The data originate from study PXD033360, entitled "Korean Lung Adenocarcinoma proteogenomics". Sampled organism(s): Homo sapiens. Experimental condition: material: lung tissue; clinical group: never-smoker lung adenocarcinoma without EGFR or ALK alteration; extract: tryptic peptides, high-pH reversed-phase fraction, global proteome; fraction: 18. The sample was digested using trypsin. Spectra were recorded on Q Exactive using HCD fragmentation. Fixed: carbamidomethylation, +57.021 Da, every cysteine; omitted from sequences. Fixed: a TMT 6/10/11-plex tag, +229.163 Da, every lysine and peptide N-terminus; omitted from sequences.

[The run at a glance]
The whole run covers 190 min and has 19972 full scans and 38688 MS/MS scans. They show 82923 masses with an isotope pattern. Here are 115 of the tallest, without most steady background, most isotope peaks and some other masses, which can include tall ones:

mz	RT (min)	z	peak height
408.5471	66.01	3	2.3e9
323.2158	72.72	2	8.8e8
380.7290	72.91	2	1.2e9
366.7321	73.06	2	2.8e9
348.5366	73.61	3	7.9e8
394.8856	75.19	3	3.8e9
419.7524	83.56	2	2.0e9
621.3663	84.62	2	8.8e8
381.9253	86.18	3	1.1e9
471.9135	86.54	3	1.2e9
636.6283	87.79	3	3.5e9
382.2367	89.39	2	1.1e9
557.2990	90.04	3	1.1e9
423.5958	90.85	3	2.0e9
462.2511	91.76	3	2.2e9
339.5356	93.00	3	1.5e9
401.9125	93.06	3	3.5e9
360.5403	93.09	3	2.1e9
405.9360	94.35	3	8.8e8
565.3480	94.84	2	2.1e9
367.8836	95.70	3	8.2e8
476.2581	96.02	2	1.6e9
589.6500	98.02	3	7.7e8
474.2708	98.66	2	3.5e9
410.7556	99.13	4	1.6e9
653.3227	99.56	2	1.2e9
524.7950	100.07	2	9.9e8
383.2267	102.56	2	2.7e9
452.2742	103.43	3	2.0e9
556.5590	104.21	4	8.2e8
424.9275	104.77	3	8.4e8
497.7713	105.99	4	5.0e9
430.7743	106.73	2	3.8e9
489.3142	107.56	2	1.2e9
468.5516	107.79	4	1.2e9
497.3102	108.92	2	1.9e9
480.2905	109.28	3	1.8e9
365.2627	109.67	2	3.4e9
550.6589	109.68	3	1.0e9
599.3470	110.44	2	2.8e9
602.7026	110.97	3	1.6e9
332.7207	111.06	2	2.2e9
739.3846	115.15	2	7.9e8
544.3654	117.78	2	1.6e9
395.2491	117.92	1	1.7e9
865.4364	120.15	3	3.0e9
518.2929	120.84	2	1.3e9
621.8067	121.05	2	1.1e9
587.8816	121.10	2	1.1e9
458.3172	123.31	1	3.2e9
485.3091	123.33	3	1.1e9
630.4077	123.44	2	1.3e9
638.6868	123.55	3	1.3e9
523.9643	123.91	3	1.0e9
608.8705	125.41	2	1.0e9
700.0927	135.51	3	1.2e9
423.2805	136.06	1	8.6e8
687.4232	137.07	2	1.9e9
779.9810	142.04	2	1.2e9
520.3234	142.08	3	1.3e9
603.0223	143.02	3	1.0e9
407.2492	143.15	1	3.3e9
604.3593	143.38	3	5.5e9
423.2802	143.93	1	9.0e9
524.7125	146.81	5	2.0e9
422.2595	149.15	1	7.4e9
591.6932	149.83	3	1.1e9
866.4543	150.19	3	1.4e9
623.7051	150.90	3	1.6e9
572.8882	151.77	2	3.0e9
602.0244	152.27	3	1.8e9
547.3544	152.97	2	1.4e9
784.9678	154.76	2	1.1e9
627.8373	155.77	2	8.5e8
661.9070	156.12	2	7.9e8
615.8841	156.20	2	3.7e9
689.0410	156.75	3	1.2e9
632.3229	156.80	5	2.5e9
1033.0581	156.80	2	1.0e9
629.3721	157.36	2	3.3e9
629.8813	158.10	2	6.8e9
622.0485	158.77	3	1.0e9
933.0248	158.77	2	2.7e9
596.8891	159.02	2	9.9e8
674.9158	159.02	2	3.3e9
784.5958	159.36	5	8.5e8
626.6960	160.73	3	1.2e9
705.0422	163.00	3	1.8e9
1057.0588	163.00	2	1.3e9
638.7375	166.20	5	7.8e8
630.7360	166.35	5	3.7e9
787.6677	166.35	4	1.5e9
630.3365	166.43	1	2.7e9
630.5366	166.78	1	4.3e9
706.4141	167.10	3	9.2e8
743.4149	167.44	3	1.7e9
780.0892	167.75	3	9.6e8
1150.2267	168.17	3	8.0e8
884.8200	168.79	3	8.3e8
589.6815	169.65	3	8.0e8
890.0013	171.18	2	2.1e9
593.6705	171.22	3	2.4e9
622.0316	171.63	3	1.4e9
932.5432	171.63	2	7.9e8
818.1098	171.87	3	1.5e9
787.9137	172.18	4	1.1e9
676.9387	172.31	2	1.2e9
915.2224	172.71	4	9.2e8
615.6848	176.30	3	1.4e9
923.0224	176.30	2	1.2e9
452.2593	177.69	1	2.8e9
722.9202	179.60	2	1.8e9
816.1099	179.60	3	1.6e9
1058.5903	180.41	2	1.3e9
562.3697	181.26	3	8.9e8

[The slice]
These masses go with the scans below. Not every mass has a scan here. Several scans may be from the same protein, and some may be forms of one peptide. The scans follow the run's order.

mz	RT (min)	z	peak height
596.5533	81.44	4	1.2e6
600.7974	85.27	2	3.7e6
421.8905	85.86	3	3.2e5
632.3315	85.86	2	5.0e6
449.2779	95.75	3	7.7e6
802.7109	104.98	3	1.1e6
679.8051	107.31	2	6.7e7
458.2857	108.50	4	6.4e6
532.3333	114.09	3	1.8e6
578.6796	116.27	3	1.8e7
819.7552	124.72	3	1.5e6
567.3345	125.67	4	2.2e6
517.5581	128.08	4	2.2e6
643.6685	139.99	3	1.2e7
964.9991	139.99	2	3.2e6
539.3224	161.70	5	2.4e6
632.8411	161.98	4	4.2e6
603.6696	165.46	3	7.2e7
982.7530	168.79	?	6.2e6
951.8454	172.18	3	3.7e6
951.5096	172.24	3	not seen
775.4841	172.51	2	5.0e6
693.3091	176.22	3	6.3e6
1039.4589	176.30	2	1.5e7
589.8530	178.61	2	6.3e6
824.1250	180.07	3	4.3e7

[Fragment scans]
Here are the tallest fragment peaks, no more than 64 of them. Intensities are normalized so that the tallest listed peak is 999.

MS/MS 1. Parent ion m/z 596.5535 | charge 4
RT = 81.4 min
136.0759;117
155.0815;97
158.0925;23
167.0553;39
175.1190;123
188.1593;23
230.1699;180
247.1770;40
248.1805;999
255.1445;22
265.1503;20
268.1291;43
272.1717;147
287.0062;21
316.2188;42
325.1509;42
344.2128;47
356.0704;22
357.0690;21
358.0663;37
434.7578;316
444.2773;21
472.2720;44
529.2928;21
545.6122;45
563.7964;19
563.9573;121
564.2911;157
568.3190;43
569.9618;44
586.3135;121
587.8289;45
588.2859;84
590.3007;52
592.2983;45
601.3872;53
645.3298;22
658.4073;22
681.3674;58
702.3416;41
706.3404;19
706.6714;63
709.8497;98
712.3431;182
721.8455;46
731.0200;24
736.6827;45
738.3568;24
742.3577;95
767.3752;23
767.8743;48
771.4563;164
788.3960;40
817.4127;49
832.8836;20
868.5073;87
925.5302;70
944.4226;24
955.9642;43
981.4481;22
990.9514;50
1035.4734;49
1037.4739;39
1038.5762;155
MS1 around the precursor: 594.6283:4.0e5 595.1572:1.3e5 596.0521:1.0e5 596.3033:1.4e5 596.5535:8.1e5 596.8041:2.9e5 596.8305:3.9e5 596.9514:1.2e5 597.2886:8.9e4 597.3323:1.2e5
Candidate peptides: no reliable match

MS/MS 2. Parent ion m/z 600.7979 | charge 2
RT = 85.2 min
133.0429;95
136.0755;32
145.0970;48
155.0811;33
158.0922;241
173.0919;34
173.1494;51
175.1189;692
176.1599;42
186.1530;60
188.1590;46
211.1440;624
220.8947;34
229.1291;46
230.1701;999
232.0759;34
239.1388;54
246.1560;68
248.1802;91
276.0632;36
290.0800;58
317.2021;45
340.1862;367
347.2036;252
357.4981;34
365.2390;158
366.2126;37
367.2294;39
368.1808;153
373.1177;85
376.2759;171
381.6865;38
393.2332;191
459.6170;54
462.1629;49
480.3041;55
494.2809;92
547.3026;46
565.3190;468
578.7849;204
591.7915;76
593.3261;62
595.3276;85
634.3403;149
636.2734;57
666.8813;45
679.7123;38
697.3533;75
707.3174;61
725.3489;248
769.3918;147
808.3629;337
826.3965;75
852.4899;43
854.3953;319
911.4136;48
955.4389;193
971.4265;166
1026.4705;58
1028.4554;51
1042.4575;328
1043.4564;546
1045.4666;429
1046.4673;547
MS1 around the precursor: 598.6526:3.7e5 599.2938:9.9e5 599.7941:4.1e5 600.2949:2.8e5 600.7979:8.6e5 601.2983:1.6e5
Candidate peptides:
1. YTACETAR - confident, 99%
Source protein: Prothrombin (F2, P00734)
Identified fragments: y1 (175.1189), y2 (246.1560), y3 (347.2036), y5 (636.2734), y6 (707.3174), y7 (808.3629), b1 (393.2332), b2 (494.2809), b3 (565.3190), b4 (725.3489), b5 (854.3953), b6 (955.4389), b7 (1026.4705), y1-17 (158.0922), y2-17 (229.1291), b3-18 (547.3026), a1 (365.2390), a4 (697.3533), a5 (826.3965), precursor-18(2+) (591.7915), internal TACE (462.1629), immonium C(cam) (133.0429), immonium Y (136.0755), tag ion (230.1701)

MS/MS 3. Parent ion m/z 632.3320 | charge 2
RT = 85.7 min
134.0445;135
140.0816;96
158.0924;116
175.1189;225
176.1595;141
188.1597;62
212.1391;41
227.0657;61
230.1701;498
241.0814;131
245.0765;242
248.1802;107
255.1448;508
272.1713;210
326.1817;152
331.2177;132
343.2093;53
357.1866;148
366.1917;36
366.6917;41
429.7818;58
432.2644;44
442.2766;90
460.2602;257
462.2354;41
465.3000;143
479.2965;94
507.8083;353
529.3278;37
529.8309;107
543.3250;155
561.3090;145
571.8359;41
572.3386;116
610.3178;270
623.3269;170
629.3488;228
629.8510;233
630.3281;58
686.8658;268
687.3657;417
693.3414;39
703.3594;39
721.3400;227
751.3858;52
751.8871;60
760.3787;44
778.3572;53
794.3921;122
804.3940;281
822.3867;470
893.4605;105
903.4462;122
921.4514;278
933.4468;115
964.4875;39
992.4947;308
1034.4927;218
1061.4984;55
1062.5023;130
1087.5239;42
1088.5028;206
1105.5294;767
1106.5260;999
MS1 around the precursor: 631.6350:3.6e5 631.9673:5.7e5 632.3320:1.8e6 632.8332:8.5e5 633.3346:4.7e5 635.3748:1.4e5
Candidate peptides:
1. TETCTVAPR - confident, 99%
Source protein: Trefoil factor 1 (TFF1, P04155)
Identified fragments: y1 (175.1189), y2 (272.1713), y3 (343.2093), y4 (442.2766), y5 (543.3250), y6 (703.3594), y8 (933.4468), b1 (331.2177), b2 (460.2602), b3 (561.3090), b4 (721.3400), b5 (822.3867), b6 (921.4514), b7 (992.4947), y1-17 (158.0924), y2-17 (255.1448), y3-17 (326.1817), b6-18 (903.4462), a2 (432.2644), a4 (693.3414), a5 (794.3921), a6 (893.4605), precursor-18(2+) (623.3269), tag ion (230.1701)

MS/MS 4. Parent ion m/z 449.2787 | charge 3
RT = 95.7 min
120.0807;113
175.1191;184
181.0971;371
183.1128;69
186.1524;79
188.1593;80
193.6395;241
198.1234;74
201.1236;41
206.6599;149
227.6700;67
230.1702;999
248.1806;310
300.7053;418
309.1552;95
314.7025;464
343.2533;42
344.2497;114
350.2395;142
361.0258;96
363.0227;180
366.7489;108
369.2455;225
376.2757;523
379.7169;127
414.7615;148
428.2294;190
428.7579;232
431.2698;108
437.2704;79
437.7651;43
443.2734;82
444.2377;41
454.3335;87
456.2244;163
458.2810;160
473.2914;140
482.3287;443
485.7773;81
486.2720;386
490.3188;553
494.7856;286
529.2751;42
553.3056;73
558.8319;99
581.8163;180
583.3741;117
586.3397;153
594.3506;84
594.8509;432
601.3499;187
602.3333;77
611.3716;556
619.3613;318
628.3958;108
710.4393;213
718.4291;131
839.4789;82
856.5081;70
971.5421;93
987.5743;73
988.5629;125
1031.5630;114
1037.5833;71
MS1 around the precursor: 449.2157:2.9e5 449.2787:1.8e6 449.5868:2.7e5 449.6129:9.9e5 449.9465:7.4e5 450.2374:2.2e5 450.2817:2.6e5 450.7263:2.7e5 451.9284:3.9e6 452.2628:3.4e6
Candidate peptides:
1. RIEVENK - confident, 99%
Source protein: Protein mono-ADP-ribosyltransferase PARP14 (PARP14, Q460N5)
Identified fragments: y1 (376.2757), y2 (490.3188), y3 (619.3613), y4 (718.4291), b1(2+) (193.6395), b3 (628.3958), b3(2+) (314.7025), b5 (856.5081), b5(2+) (428.7579), b6(2+) (485.7773), y2-17 (473.2914), y3-18 (601.3499), y3-17 (602.3333), b2-17 (482.3287), b3-17 (611.3716), b4-17 (710.4393), b5-17 (839.4789), precursor-18(3+) (443.2734), tag ion (230.1702)

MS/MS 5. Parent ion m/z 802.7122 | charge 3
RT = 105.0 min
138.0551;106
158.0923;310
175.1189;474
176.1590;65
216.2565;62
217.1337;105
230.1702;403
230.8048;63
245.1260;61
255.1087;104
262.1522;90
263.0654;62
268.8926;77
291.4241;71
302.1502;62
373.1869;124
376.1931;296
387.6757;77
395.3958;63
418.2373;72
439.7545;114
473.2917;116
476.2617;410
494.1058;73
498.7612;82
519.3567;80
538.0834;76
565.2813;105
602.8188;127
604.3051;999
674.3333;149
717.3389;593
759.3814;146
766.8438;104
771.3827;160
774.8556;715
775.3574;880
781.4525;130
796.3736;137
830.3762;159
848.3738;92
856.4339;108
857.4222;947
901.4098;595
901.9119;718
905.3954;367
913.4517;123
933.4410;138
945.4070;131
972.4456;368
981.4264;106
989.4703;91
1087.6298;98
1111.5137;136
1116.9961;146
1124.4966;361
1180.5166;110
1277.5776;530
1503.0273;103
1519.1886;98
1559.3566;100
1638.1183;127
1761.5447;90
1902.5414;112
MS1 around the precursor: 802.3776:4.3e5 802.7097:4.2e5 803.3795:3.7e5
Candidate peptides: unknown

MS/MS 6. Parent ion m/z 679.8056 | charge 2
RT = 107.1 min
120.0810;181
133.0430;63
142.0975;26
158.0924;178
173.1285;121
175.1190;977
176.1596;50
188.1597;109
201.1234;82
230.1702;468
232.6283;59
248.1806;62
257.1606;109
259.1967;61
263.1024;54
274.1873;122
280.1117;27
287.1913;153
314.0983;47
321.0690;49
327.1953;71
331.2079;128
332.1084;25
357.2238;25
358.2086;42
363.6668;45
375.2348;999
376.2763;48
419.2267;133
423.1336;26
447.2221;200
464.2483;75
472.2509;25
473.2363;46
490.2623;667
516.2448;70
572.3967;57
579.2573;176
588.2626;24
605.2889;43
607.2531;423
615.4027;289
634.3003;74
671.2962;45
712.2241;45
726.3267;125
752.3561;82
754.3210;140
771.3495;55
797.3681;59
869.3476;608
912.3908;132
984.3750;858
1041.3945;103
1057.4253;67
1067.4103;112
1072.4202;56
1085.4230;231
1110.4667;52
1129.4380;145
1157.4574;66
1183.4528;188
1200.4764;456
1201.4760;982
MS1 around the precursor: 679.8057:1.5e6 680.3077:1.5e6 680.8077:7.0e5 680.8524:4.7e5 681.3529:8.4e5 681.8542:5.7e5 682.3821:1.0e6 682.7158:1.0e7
Candidate peptides:
1. GCCFDDTVR - confident, 99%
Source protein: Trefoil factor 1 (TFF1, P04155)
Identified fragments: y1 (175.1190), y2 (274.1873), y3 (375.2348), y4 (490.2623), y5 (605.2889), y6 (752.3561), y7 (912.3908), y8 (1072.4202), b1 (287.1913), b2 (447.2221), b3 (607.2531), b4 (754.3210), b5 (869.3476), b6 (984.3750), b7 (1085.4230), y1-17 (158.0924), y2-17 (257.1606), y3-18 (357.2238), y3-17 (358.2086), y4-18 (472.2509), y4-17 (473.2363), y5-17 (588.2626), b7-18 (1067.4103), a1 (259.1967), a2 (419.2267), a3 (579.2573), a4 (726.3267), a7 (1057.4253), precursor-17(2+) (671.2962), internal TV-28 (173.1285), internal TV (201.1234), internal FD (263.1024), internal DDT-18 (314.0983), internal CC (321.0690), internal DDT (332.1084), internal CFD (423.1336), immonium F (120.0810), immonium C(cam) (133.0430), tag ion (230.1702)

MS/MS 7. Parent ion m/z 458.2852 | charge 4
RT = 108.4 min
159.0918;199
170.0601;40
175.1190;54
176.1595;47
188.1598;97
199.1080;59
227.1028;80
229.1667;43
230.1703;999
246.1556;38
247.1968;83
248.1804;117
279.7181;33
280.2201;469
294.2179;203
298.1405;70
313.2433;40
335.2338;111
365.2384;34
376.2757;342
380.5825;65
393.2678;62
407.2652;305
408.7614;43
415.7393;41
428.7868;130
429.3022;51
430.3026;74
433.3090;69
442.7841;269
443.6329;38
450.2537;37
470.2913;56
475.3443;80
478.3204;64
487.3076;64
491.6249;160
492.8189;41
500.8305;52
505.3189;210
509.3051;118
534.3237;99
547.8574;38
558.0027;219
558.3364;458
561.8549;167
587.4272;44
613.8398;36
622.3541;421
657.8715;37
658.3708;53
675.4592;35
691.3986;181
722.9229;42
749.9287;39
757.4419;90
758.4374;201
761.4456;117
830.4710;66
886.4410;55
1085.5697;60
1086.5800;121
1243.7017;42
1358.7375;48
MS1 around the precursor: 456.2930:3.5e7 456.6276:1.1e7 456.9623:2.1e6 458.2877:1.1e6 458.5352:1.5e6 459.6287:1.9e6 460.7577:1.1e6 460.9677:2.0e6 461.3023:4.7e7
Candidate peptides:
1. KPEAVRWEK - confident, 99%
Source protein: Protein SGT1 homolog (SUGT1, Q9Y2Z0)
Identified fragments: y1 (376.2757), y2 (505.3189), y3 (691.3986), y6(2+) (509.3051), y8 (1243.7017), y8(2+) (622.3541), b1 (587.4272), b1(2+) (294.2179), b3(2+) (407.2652), b4(2+) (442.7841), b6(3+) (380.5825), y2-18 (487.3076), y4-17 (830.4710), y4-17(2+) (415.7393), y8-17(2+) (613.8398), b6-17(2+) (561.8549), internal PEA (298.1405), immonium W (159.0918), tag ion (230.1703)

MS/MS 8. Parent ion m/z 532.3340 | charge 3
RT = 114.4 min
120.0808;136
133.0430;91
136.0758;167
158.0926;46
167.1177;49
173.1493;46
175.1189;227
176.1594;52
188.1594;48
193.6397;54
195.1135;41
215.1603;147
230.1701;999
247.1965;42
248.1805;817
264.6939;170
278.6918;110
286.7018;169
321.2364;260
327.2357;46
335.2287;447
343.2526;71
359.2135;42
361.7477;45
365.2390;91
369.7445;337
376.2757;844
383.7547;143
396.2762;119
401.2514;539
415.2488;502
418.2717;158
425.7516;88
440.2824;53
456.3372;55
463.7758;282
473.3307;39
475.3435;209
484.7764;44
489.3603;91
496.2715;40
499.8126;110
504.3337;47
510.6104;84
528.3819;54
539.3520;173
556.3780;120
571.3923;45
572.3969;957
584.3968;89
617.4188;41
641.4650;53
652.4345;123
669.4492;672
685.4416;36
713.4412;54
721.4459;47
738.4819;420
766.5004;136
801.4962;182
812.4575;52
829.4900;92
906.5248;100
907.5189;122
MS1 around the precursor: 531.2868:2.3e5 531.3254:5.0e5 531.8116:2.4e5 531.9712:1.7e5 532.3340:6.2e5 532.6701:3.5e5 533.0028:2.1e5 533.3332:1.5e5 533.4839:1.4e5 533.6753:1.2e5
Candidate peptides:
1. RAVLCPPPVK - confident, 99%
Source protein: Ras-related C3 botulinum toxin substrate 1 (RAC1, P63000) (or a close relative)
Identified fragments: y1 (376.2757), y2 (475.3435), y3 (572.3969), y3(2+) (286.7018), y5 (766.5004), y5(2+) (383.7547), b1(2+) (193.6397), b3 (556.3780), b3(2+) (278.6918), b5 (829.4900), b5(2+) (415.2488), b6(2+) (463.7758), b2-17 (440.2824), b3-17 (539.3520), b4-17 (652.4345), b5-17 (812.4575), a3 (528.3819), a5 (801.4962), internal PP-28 (167.1177), internal PP (195.1135), immonium C(cam) (133.0430), tag ion (230.1701)

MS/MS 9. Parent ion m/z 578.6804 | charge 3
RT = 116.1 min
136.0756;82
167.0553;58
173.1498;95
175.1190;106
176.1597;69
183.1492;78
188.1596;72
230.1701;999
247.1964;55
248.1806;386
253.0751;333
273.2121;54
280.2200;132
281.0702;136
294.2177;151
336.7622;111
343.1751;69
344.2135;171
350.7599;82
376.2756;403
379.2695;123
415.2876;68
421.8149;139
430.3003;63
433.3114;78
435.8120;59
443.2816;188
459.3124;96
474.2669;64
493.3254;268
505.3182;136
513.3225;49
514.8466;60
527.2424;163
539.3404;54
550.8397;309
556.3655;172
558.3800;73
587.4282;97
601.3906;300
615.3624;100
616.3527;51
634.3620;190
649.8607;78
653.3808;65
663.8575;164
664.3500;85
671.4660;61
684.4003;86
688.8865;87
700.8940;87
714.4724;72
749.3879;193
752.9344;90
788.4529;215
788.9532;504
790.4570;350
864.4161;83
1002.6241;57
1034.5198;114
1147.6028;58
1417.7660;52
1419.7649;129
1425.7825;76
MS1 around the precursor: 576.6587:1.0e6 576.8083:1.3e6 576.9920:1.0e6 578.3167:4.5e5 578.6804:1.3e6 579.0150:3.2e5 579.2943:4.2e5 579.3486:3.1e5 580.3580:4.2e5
Candidate peptides:
1. KIGLDDEEK - confident, 99%
Source protein: Unconventional myosin-VI (MYO6, Q9UM54)
Identified fragments: y1 (376.2756), y2 (505.3182), y3 (634.3620), y4 (749.3879), y5 (864.4161), y7 (1034.5198), y8 (1147.6028), b1 (587.4282), b1(2+) (294.2177), b2(2+) (350.7599), b3(2+) (379.2695), b4(2+) (435.8120), b5(2+) (493.3254), b6(2+) (550.8397), b7(2+) (615.3624), y3-18 (616.3527), tag ion (230.1701)

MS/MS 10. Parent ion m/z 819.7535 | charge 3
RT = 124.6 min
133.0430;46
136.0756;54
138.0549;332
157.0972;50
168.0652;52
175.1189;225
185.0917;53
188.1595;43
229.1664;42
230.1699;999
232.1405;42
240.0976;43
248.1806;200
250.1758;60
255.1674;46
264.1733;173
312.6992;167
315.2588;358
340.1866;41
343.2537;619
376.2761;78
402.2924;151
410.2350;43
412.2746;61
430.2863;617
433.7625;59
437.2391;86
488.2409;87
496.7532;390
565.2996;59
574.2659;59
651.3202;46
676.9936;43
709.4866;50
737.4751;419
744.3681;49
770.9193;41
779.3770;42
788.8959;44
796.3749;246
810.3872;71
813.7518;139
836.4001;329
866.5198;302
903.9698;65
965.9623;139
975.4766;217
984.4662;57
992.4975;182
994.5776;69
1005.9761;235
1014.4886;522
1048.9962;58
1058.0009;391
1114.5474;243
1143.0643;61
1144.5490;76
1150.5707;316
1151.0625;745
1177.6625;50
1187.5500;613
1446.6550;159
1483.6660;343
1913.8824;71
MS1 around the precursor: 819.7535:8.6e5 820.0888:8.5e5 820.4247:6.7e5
Candidate peptides:
1. LSPPLEQCVPDRGQQYQGR - confident, 99%
Source protein: Prothrombin (F2, P00734)
Identified fragments: y1 (175.1189), y2 (232.1405), y5 (651.3202), y6 (779.3770), y7 (836.4001), y8 (992.4975), y8(2+) (496.7532), y13(2+) (796.3749), y16(2+) (965.9623), y17(2+) (1014.4886), y18(2+) (1058.0009), b1 (343.2537), b2 (430.2863), b5 (737.4751), b6 (866.5198), b7 (994.5776), b14(2+) (903.9698), y8-17 (975.4766), y8-17(2+) (488.2409), y10-17 (1187.5500), y12-17 (1446.6550), y16-17 (1913.8824), y17-17(2+) (1005.9761), y18-18(2+) (1048.9962), b2-18 (412.2746), a1 (315.2588), a2 (402.2924), precursor-18(3+) (813.7518), internal SP-28 (157.0972), internal SP (185.0917), internal PLE (340.1866), internal PPLE (437.2391), internal PPLEQ (565.2996), immonium C(cam) (133.0430), immonium Y (136.0756), tag ion (230.1699)

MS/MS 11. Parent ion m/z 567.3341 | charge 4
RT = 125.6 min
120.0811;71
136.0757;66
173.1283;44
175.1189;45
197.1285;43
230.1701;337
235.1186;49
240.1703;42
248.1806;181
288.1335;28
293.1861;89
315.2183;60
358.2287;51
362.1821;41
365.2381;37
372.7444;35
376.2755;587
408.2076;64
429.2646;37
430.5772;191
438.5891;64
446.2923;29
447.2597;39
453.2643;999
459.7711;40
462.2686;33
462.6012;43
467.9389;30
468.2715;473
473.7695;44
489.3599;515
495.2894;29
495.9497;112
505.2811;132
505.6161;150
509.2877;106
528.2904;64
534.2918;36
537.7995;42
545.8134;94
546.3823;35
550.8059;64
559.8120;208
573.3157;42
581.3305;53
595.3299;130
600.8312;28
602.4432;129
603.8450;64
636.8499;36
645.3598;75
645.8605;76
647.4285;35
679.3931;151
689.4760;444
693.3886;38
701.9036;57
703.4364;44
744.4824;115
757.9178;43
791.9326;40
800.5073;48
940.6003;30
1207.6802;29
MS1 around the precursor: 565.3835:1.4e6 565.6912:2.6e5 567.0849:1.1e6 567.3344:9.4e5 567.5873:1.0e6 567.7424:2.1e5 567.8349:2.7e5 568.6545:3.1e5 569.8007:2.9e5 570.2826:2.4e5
Candidate peptides:
1. QARPTYATAM[Oxidation]LQSLLK - fairly confident, 90%
Source protein: Unconventional myosin-VI (MYO6, Q9UM54)
Identified fragments: y1 (376.2755), y2 (489.3599), y3 (602.4432), y4 (689.4760), b1 (358.2287), b2 (429.2646), b3(2+) (293.1861), b6(2+) (473.7695), b7(2+) (509.2877), b8(2+) (559.8120), b9(2+) (595.3299), y5-17 (800.5073), b8-18(2+) (550.8059), immonium Y (136.0757), tag ion (230.1701)

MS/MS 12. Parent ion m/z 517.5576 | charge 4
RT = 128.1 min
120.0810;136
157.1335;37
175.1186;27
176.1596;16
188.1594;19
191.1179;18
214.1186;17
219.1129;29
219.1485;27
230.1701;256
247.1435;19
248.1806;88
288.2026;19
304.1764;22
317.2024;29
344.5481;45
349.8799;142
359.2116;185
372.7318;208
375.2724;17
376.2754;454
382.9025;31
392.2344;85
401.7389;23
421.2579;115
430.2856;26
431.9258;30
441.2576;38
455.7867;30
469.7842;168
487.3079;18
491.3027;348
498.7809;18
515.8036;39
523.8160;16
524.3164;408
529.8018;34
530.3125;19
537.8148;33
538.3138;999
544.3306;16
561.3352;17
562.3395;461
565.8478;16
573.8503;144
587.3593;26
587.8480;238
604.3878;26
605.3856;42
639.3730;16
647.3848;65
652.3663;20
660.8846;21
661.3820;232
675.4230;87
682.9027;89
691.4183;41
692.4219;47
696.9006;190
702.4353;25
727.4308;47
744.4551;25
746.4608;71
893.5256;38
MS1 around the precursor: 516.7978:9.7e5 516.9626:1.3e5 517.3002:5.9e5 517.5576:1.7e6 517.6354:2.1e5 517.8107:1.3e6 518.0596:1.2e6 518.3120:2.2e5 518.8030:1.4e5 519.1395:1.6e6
Candidate peptides:
1. SLGTRPPHVFAIADK - confident, 99%
Source protein: Unconventional myosin-VI (MYO6, Q9UM54)
Identified fragments: y1 (376.2754), y2 (491.3027), y3 (562.3395), y4 (675.4230), y5 (746.4608), y6 (893.5256), b1 (317.2024), b2 (430.2856), b3 (487.3079), b5 (744.4551), b5(2+) (372.7318), b6(2+) (421.2579), b7(2+) (469.7842), b8(2+) (538.3138), b8(3+) (359.2116), b9(2+) (587.8480), b9(3+) (392.2344), b10(2+) (661.3820), b10(3+) (441.2576), b11(2+) (696.9006), y3-18 (544.3306), b5-17 (727.4308), b8-17(2+) (529.8018), internal FA-28 (191.1179), internal FA (219.1129), internal VF-28 (219.1485), internal VF (247.1435), immonium F (120.0810), tag ion (230.1701)

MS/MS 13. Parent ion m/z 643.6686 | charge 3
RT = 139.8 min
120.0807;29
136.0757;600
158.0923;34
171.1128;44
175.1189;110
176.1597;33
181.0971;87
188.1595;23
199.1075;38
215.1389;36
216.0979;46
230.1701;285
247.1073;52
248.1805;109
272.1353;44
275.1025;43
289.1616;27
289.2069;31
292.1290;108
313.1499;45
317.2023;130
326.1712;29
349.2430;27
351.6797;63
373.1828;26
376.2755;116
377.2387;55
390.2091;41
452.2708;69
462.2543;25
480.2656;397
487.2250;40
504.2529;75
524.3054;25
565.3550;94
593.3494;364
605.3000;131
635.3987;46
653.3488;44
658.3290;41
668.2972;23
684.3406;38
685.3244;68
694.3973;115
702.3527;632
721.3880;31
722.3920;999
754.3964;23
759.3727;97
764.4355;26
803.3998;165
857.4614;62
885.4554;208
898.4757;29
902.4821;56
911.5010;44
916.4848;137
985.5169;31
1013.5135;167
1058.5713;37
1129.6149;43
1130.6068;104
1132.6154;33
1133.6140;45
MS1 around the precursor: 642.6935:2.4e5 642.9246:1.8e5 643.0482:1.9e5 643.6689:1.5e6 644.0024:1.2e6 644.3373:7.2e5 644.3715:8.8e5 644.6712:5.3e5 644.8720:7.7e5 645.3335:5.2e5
Candidate peptides:
1. SYIEYQLTPTNTNR - confident, 99%
Source protein: Sorting nexin-9 (SNX9, Q9Y5X1)
Identified fragments: y1 (175.1189), y2 (289.1616), y3 (390.2091), y4 (504.2529), y5 (605.3000), y6 (702.3527), y6(2+) (351.6797), y7 (803.3998), y8 (916.4848), b1 (317.2023), b2 (480.2656), b3 (593.3494), b4 (722.3920), b5 (885.4554), b6 (1013.5135), y1-17 (158.0923), y2-17 (272.1353), y3-17 (373.1828), y4-17 (487.2250), y6-18 (684.3406), y6-17 (685.3244), y8-18 (898.4757), b2-18 (462.2543), a1 (289.2069), a2 (452.2708), a3 (565.3550), a4 (694.3973), a5 (857.4614), a6 (985.5169), internal TP-28 (171.1128), internal TP-18 (181.0971), internal TP (199.1075), internal LT (215.1389), internal TN (216.0979), internal YQ (292.1290), internal PTN (313.1499), immonium Y (136.0757), tag ion (230.1701)
Looks chimeric with: FFETSAK, charge 2, m/z 644.37; its peaks: y1 (376.2755), b2 (524.3054), b3 (653.3488), b4 (754.3964), y5 (764.4355), y6 (911.5010)

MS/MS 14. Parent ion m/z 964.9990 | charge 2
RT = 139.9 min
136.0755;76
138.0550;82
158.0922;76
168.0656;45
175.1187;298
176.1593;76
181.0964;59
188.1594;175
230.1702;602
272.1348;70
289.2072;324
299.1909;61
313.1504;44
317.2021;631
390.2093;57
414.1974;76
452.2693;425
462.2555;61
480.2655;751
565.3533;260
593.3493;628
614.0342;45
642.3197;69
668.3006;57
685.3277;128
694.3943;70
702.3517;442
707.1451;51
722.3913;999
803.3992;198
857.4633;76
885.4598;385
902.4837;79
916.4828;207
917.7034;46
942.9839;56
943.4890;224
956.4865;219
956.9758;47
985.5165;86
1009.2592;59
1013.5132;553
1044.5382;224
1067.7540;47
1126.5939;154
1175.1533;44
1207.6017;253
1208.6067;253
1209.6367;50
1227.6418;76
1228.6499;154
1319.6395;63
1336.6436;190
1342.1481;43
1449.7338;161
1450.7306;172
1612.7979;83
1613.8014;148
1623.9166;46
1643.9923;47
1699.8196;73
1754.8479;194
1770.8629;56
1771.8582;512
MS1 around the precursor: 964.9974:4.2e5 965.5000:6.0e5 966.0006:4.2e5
Same neutral mass as scan 13, in a different charge state and at about the same time. Shared peaks include that scan's b4, b5, b6, y1, y3, y6, y7 and y8.
Candidate peptides:
1. SYIEYQLTPTNTNR - confident, 99%
Source protein: Sorting nexin-9 (SNX9, Q9Y5X1)
Identified fragments: y1 (175.1187), y3 (390.2093), y6 (702.3517), y7 (803.3992), y8 (916.4828), y9 (1044.5382), y10 (1207.6017), y11 (1336.6436), y12 (1449.7338), y13 (1612.7979), b1 (317.2021), b2 (480.2655), b3 (593.3493), b4 (722.3913), b5 (885.4598), b6 (1013.5132), b7 (1126.5939), b8 (1227.6418), y1-17 (158.0922), y2-17 (272.1348), y6-17 (685.3277), b2-18 (462.2555), b8-18 (1209.6367), a1 (289.2072), a2 (452.2693), a3 (565.3533), a4 (694.3943), a5 (857.4633), a6 (985.5165), precursor-17(2+) (956.4865), internal PTN (313.1504), internal TPTN (414.1974), immonium Y (136.0755), tag ion (230.1702), y10+i (1208.6067), y12+i (1450.7306), y13+i (1613.8014)

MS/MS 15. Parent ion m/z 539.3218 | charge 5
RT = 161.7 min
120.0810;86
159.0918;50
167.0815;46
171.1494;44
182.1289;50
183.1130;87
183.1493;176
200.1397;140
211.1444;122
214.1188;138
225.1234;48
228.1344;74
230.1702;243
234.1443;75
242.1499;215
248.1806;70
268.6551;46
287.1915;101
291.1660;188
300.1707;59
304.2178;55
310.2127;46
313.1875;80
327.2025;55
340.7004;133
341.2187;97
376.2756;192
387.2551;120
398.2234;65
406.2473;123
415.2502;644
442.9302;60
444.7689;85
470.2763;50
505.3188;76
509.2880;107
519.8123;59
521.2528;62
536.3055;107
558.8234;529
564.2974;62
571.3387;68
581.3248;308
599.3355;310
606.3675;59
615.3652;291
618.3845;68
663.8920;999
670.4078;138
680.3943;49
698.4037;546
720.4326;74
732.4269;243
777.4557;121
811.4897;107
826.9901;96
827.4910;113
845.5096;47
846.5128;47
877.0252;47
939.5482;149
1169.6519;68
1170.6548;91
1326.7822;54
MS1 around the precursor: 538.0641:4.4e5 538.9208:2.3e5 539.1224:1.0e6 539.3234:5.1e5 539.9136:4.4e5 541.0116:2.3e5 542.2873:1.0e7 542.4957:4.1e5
Candidate peptides:
1. GQPSVLQVVNLPIVERPVCK via the M+2 peak - confident, 99%
Source protein: Prothrombin (F2, P00734)
Identified fragments: y1 (376.2756), y2 (536.3055), y2(2+) (268.6551), y4 (732.4269), y5(2+) (444.7689), y6(2+) (509.2880), y7(2+) (558.8234), y8(2+) (615.3652), y9 (1326.7822), y9(2+) (663.8920), y9(3+) (442.9302), y10(2+) (720.4326), y11(2+) (777.4557), y12(2+) (826.9901), b1 (287.1915), b2 (415.2502), b4 (599.3355), b5 (698.4037), b6 (811.4897), b7 (939.5482), b2-17 (398.2234), b4-18 (581.3248), b5-18 (680.3943), a2 (387.2551), a4 (571.3387), a5 (670.4078), internal LP-28 (183.1493), internal QV-28 (200.1397), internal LP (211.1444), internal VN (214.1188), internal QV (228.1344), internal LQ (242.1499), internal PIV (310.2127), internal VVN (313.1875), internal QVV (327.2025), internal VLQ (341.2187), tag ion (230.1702), y12(2+)+i (827.4910)

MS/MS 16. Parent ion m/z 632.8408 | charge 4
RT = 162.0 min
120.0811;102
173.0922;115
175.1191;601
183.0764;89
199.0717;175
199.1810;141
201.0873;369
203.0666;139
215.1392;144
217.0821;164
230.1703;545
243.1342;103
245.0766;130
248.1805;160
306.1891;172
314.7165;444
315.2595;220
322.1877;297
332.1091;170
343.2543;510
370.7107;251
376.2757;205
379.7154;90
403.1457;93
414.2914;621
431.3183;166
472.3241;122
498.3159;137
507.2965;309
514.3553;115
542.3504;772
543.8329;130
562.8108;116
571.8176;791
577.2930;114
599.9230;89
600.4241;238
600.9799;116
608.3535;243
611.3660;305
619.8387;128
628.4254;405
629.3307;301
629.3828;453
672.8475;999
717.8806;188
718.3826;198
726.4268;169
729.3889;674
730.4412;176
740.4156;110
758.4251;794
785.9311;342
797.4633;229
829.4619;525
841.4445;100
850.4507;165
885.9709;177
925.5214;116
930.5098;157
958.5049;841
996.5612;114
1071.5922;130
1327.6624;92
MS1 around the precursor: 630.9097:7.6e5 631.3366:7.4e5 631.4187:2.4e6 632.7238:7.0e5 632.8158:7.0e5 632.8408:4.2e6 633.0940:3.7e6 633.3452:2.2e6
Candidate peptides:
1. IAQSEAELISDEAQADLALRR - confident, 99%
Source protein: Unconventional myosin-VI (MYO6, Q9UM54)
Identified fragments: y1 (175.1191), y5 (628.4254), y5(2+) (314.7165), y9(2+) (507.2965), y10(2+) (571.8176), y11(2+) (629.3307), y12(2+) (672.8475), y13(2+) (729.3889), y14(2+) (785.9311), y15(2+) (850.4507), y16(2+) (885.9709), b1 (343.2543), b2 (414.2914), b3 (542.3504), b4 (629.3828), b5 (758.4251), b6 (829.4619), b7 (958.5049), b8 (1071.5922), y4-17 (498.3159), y6-17 (726.4268), y7-17 (797.4633), y8-17 (925.5214), y9-17 (996.5612), y10-18(2+) (562.8108), y12-17 (1327.6624), y15-18(2+) (841.4445), b4-18 (611.3660), b5-18 (740.4156), a1 (315.2595), a3 (514.3553), a7 (930.5098), internal EA-28 (173.0922), internal EA-18 (183.0764), internal SE-18 (199.0717), internal EA (201.0873), internal SD (203.0666), internal EL-28 (215.1392), internal SE (217.0821), internal EL (243.1342), internal DE (245.0766), internal SDE (332.1091), internal SDEA (403.1457), tag ion (230.1703)

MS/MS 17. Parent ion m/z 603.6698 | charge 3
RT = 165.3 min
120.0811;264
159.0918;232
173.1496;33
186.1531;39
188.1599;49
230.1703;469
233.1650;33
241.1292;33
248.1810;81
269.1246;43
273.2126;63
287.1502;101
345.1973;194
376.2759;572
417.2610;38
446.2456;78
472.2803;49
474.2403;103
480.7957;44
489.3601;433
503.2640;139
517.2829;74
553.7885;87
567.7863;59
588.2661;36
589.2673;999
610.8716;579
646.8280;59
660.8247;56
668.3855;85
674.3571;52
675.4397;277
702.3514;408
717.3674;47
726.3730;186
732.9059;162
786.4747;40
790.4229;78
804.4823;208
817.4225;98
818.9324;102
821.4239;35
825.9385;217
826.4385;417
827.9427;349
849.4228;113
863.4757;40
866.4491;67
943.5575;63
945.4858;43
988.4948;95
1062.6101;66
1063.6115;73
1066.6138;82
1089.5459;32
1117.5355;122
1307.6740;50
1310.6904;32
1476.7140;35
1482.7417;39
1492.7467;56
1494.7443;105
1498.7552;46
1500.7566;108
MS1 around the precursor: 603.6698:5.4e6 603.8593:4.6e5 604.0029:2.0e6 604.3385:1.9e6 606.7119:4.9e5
Candidate peptides:
1. DEDLFREWLK - confident, 99%
Source protein: Barrier-to-autointegration factor (BANF1, O75531)
Identified fragments: y1 (376.2759), y2 (489.3601), y3 (675.4397), y4 (804.4823), y5(2+) (480.7957), y7(2+) (610.8716), y8(2+) (668.3855), y9(2+) (732.9059), b1 (345.1973), b2 (474.2403), b3 (589.2673), b4 (702.3514), b5 (849.4228), b6(2+) (503.2640), b7(2+) (567.7863), b8(2+) (660.8247), b9(2+) (717.3674), y4-18 (786.4747), y5-17 (943.5575), y5-17(2+) (472.2803), b6-17 (988.4948), b7-17 (1117.5355), a2 (446.2456), a4 (674.3571), a5 (821.4239), internal LFR (417.2610), immonium F (120.0811), immonium W (159.0918), tag ion (230.1703)

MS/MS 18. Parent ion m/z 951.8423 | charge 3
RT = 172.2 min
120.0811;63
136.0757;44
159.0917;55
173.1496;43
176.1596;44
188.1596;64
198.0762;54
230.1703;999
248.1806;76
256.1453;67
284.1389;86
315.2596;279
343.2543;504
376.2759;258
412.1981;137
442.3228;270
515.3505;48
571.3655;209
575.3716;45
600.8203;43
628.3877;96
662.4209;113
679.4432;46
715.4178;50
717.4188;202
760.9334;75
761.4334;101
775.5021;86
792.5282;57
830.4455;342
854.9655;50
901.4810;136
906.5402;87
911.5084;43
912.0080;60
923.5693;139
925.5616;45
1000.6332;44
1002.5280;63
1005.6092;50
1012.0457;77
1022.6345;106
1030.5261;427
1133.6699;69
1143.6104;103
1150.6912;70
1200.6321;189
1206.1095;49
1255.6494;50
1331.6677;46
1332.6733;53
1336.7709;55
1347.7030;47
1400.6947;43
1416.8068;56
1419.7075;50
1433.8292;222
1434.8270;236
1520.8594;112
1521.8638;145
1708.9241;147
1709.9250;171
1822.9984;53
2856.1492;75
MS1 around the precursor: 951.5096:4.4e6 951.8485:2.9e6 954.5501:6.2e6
Candidate peptides:
1. IVEGSDAEIGMSPWQVMLFRK via the M+2 peak - fairly confident, 90%
Source protein: Prothrombin (F2, P00734)
Identified fragments: y1 (376.2759), y3 (679.4432), y4 (792.5282), y5 (923.5693), y6 (1022.6345), y7 (1150.6912), y8 (1336.7709), y9 (1433.8292), y9(2+) (717.4188), y10 (1520.8594), y10(2+) (760.9334), y12 (1708.9241), y12(2+) (854.9655), y13(2+) (911.5084), b1 (343.2543), b2 (442.3228), b3 (571.3655), b4 (628.3877), b5 (715.4178), b6 (830.4455), b7 (901.4810), b8 (1030.5261), b9 (1143.6104), b10 (1200.6321), b11 (1331.6677), y2-17 (515.3505), y3-17 (662.4209), y4-17 (775.5021), y5-17 (906.5402), y6-17 (1005.6092), y7-17 (1133.6699), y9-17 (1416.8068), b12-18 (1400.6947), a1 (315.2596), a8 (1002.5280), internal PW-28 (256.1453), internal PW (284.1389), internal PWQ (412.1981), immonium F (120.0811), immonium W (159.0917), tag ion (230.1703), y10(2+)+i (761.4334), y13(2+)+i (912.0080), b11+i (1332.6733), y9+i (1434.8270), y10+i (1521.8638), y12+i (1709.9250)

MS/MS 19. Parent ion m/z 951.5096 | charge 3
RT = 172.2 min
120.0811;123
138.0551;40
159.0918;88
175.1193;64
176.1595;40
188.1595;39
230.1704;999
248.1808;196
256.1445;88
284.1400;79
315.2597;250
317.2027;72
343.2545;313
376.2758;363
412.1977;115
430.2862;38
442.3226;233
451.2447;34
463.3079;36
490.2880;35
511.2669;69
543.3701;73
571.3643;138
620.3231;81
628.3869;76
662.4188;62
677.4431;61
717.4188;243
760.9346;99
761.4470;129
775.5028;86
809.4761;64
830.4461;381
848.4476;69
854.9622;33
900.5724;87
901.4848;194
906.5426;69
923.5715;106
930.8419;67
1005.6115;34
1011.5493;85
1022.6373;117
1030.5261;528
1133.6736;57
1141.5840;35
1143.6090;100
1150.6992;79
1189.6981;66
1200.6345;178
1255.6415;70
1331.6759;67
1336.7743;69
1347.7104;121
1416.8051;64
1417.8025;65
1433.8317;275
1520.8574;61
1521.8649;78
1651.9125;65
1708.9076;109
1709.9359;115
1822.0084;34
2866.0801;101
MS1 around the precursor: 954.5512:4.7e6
Candidate peptides:
1. IVEGSDAEIGMSPWQVMLFRK via the M+1 peak - confident, 99%
Source protein: Prothrombin (F2, P00734)
Identified fragments: y1 (376.2758), y5 (923.5715), y6 (1022.6373), y7 (1150.6992), y8 (1336.7743), y9 (1433.8317), y9(2+) (717.4188), y10 (1520.8574), y10(2+) (760.9346), y11 (1651.9125), y12(2+) (854.9622), y13 (1822.0084), y15(2+) (1011.5493), b1 (343.2545), b2 (442.3226), b3 (571.3643), b4 (628.3869), b6 (830.4461), b7 (901.4848), b8 (1030.5261), b9 (1143.6090), b10 (1200.6345), b11 (1331.6759), y3-17 (662.4188), y4-17 (775.5028), y5-17 (906.5426), y6-17 (1005.6115), y7-17 (1133.6736), y9-17 (1416.8051), a1 (315.2597), a3 (543.3701), internal PW-28 (256.1445), internal PW (284.1400), internal PWQ (412.1977), internal PWQV (511.2669), immonium F (120.0811), immonium W (159.0918), tag ion (230.1704), y9-17+i (1417.8025), y10+i (1521.8649)

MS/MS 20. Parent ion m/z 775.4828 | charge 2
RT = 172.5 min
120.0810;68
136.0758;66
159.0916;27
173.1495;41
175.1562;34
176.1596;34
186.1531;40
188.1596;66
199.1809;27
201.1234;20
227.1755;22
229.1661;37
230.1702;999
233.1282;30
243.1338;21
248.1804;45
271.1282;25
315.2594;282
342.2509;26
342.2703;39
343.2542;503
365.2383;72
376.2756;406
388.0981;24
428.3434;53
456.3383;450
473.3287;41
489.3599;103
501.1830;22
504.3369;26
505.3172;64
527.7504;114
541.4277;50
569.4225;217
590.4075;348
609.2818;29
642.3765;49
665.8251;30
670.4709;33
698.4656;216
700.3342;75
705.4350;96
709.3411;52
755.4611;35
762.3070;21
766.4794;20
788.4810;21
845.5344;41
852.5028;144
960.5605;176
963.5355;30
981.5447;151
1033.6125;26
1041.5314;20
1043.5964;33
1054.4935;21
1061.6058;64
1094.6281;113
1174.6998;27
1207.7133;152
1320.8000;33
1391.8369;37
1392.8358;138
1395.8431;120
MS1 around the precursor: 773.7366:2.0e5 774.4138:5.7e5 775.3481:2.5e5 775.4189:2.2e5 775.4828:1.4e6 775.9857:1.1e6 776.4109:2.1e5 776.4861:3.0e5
Candidate peptides:
1. ILIEFDTLK - confident, 99%
Source protein: Protein mono-ADP-ribosyltransferase PARP14 (PARP14, Q460N5)
Identified fragments: y1 (376.2756), y2 (489.3599), y3 (590.4075), y4 (705.4350), y5 (852.5028), y6 (981.5447), y7 (1094.6281), y8 (1207.7133), b1 (343.2542), b2 (456.3383), b3 (569.4225), b4 (698.4656), b5 (845.5344), b6 (960.5605), b7 (1061.6058), b8 (1174.6998), y6-18 (963.5355), b7-18 (1043.5964), a1 (315.2594), a2 (428.3434), a3 (541.4277), a4 (670.4709), a7 (1033.6125), precursor-18(2+) (766.4794), internal LI-28 (199.1809), internal LI (227.1755), internal IE (243.1338), immonium F (120.0810), tag ion (230.1702)

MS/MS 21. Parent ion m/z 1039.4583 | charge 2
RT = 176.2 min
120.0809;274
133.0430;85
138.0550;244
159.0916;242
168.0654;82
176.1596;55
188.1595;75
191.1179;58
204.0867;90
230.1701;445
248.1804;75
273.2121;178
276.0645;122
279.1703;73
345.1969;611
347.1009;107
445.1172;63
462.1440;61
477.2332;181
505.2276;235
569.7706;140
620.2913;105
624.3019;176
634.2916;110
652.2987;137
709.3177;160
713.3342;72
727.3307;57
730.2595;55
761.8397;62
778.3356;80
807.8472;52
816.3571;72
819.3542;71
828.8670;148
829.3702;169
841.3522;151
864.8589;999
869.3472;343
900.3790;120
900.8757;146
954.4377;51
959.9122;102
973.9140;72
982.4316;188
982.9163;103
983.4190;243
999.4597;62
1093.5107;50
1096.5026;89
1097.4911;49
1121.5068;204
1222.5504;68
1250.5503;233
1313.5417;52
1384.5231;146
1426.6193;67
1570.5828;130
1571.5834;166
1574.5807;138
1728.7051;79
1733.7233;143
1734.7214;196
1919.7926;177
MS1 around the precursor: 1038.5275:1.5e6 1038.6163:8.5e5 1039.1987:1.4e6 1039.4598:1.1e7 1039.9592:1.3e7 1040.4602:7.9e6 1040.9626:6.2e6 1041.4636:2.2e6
Candidate peptides:
1. DCFGCLREWCDAFL - confident, 99%
Source protein: Barrier-to-autointegration factor (BANF1, O75531)
Identified fragments: y2 (279.1703), y11 (1426.6193), y13 (1733.7233), b1 (345.1969), b2 (505.2276), b3 (652.2987), b4 (709.3177), b5 (869.3472), b6 (982.4316), b7(2+) (569.7706), b8(2+) (634.2916), b9(2+) (727.3307), b11 (1728.7051), b11(2+) (864.8589), b12(2+) (900.3790), b13(2+) (973.9140), b7-17 (1121.5068), b8-17 (1250.5503), a2 (477.2332), a3 (624.3019), a5 (841.3522), a6 (954.4377), internal CD (276.0645), internal CDA (347.1009), internal WCD (462.1440), immonium F (120.0809), immonium C(cam) (133.0430), immonium W (159.0916), tag ion (230.1701), b12(2+)+i (900.8757), y13+i (1734.7214)

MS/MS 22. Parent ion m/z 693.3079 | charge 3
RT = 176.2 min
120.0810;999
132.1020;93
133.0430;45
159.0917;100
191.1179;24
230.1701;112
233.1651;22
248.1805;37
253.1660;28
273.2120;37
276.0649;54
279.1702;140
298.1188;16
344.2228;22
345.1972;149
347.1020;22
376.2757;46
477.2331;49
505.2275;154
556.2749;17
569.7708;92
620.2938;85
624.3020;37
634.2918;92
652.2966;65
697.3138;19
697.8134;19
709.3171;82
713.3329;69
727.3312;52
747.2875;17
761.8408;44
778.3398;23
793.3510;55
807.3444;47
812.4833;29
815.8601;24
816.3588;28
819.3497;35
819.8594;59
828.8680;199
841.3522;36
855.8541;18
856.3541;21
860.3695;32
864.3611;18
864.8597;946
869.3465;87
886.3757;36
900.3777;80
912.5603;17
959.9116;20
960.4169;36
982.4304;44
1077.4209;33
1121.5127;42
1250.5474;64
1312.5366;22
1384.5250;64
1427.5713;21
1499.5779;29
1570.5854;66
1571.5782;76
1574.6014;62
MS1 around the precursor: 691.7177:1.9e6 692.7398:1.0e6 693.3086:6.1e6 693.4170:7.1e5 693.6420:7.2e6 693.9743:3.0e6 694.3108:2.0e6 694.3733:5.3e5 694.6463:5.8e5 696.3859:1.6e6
Same neutral mass as scan 21, at another charge and at about the same time. Recurring here: scan 21's b5, b6, b7(2+), b8(2+), b9(2+), b11(2+), b12(2+) and y2.
Candidate peptides:
1. DCFGCLREWCDAFL - confident, 99%
Source protein: Barrier-to-autointegration factor (BANF1, O75531)
Identified fragments: y1 (132.1020), y2 (279.1702), b1 (345.1972), b2 (505.2275), b3 (652.2966), b4 (709.3171), b5 (869.3465), b6 (982.4304), b7(2+) (569.7708), b8(2+) (634.2918), b9(2+) (727.3312), b10(2+) (807.3444), b11(2+) (864.8597), b12(2+) (900.3777), y12-18(2+) (778.3398), b7-17 (1121.5127), b8-17 (1250.5474), b11-18(2+) (855.8541), b11-17(2+) (856.3541), a2 (477.2331), a3 (624.3020), a5 (841.3522), internal CD (276.0649), internal CDA (347.1020), immonium F (120.0810), immonium C(cam) (133.0430), immonium W (159.0917), tag ion (230.1701)

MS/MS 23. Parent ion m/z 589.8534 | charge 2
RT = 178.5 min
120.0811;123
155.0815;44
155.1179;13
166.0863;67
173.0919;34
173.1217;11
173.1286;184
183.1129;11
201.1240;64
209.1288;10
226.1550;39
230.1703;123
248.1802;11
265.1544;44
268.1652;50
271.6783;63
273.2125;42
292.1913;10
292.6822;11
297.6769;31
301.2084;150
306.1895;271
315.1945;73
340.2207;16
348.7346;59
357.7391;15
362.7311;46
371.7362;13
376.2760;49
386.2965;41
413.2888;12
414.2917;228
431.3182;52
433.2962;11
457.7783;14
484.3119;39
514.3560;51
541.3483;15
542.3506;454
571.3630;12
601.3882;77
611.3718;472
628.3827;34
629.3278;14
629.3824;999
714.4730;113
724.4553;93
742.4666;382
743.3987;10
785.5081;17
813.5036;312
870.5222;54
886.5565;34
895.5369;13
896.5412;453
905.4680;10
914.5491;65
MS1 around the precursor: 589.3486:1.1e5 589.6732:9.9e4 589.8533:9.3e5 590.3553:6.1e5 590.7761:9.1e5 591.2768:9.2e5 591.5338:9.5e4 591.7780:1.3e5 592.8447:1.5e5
Candidate peptides:
1. ALQSLATVF - confident, 99%
Source protein: Sorting nexin-9 (SNX9, Q9Y5X1)
Identified fragments: y1 (166.0863), y2 (265.1544), b1 (301.2084), b2 (414.2917), b3 (542.3506), b4 (629.3824), b5 (742.4666), b6 (813.5036), b7 (914.5491), b4-18 (611.3718), b5-18 (724.4553), b7-18 (896.5412), a1 (273.2125), a2 (386.2965), a3 (514.3560), a4 (601.3882), a5 (714.4730), a6 (785.5081), a7 (886.5565), internal AT-18 (155.0815), internal AT (173.0919), internal SL-28 (173.1286), internal SL-18 (183.1129), internal SL (201.1240), immonium F (120.0811), tag ion (230.1703)

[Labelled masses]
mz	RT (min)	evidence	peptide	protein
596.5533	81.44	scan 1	no label	-
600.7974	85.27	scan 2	YTACETAR	F2
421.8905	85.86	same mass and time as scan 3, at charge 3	TETCTVAPR	TFF1
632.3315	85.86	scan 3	TETCTVAPR	TFF1
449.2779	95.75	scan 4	RIEVENK	PARP14
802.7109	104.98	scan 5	no label	-
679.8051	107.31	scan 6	GCCFDDTVR	TFF1
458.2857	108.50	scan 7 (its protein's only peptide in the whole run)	KPEAVRWEK	SUGT1 (rests on one peptide)
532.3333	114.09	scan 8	RAVLCPPPVK	RAC1 (or a close relative)
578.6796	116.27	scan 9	KIGLDDEEK	MYO6
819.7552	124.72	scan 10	LSPPLEQCVPDRGQQYQGR	F2
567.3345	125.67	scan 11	QARPTYATAM[Oxidation]LQSLLK	MYO6
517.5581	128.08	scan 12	SLGTRPPHVFAIADK	MYO6
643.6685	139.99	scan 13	SYIEYQLTPTNTNR	SNX9
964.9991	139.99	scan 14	SYIEYQLTPTNTNR	SNX9
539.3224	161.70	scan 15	GQPSVLQVVNLPIVERPVCK via the M+2 peak	F2
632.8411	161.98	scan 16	IAQSEAELISDEAQADLALRR	MYO6
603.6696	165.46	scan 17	DEDLFREWLK	BANF1
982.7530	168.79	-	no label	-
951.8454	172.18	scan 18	IVEGSDAEIGMSPWQVMLFRK via the M+2 peak	F2
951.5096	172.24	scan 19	IVEGSDAEIGMSPWQVMLFRK via the M+1 peak	F2
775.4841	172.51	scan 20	ILIEFDTLK	PARP14
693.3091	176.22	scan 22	DCFGCLREWCDAFL	BANF1
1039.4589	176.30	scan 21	DCFGCLREWCDAFL	BANF1
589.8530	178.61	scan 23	ALQSLATVF	SNX9
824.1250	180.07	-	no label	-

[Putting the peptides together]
- Scans 2, 10, 15, 18 and 19: 4 peptides of Prothrombin (F2, P00734). These scans cover residues 87-94, 206-224, 364-384 and 518-537 of its 622 residues.
- Scans 3 and 6: 2 peptides of Trefoil factor 1 (TFF1, P04155). These scans cover residues 28-36 and 55-63 of its 84 residues.
- Scans 4 and 20: 2 peptides of Protein mono-ADP-ribosyltransferase PARP14 (PARP14, Q460N5). These scans cover residues 422-430 and 600-606 of its 1801 residues.
- Scans 9, 11, 12 and 16: 4 peptides of Unconventional myosin-VI (MYO6, Q9UM54). These scans cover residues 119-133, 326-334, 1016-1036 and 1279-1294 of its 1294 residues.
- Scans 13, 14 and 23: 2 peptides of Sorting nexin-9 (SNX9, Q9Y5X1). These scans cover residues 268-281 and 441-449 of its 595 residues.
- Scans 17, 21 and 22: 2 peptides of Barrier-to-autointegration factor (BANF1, O75531). These scans cover residues 55-64 and 76-89 of its 89 residues.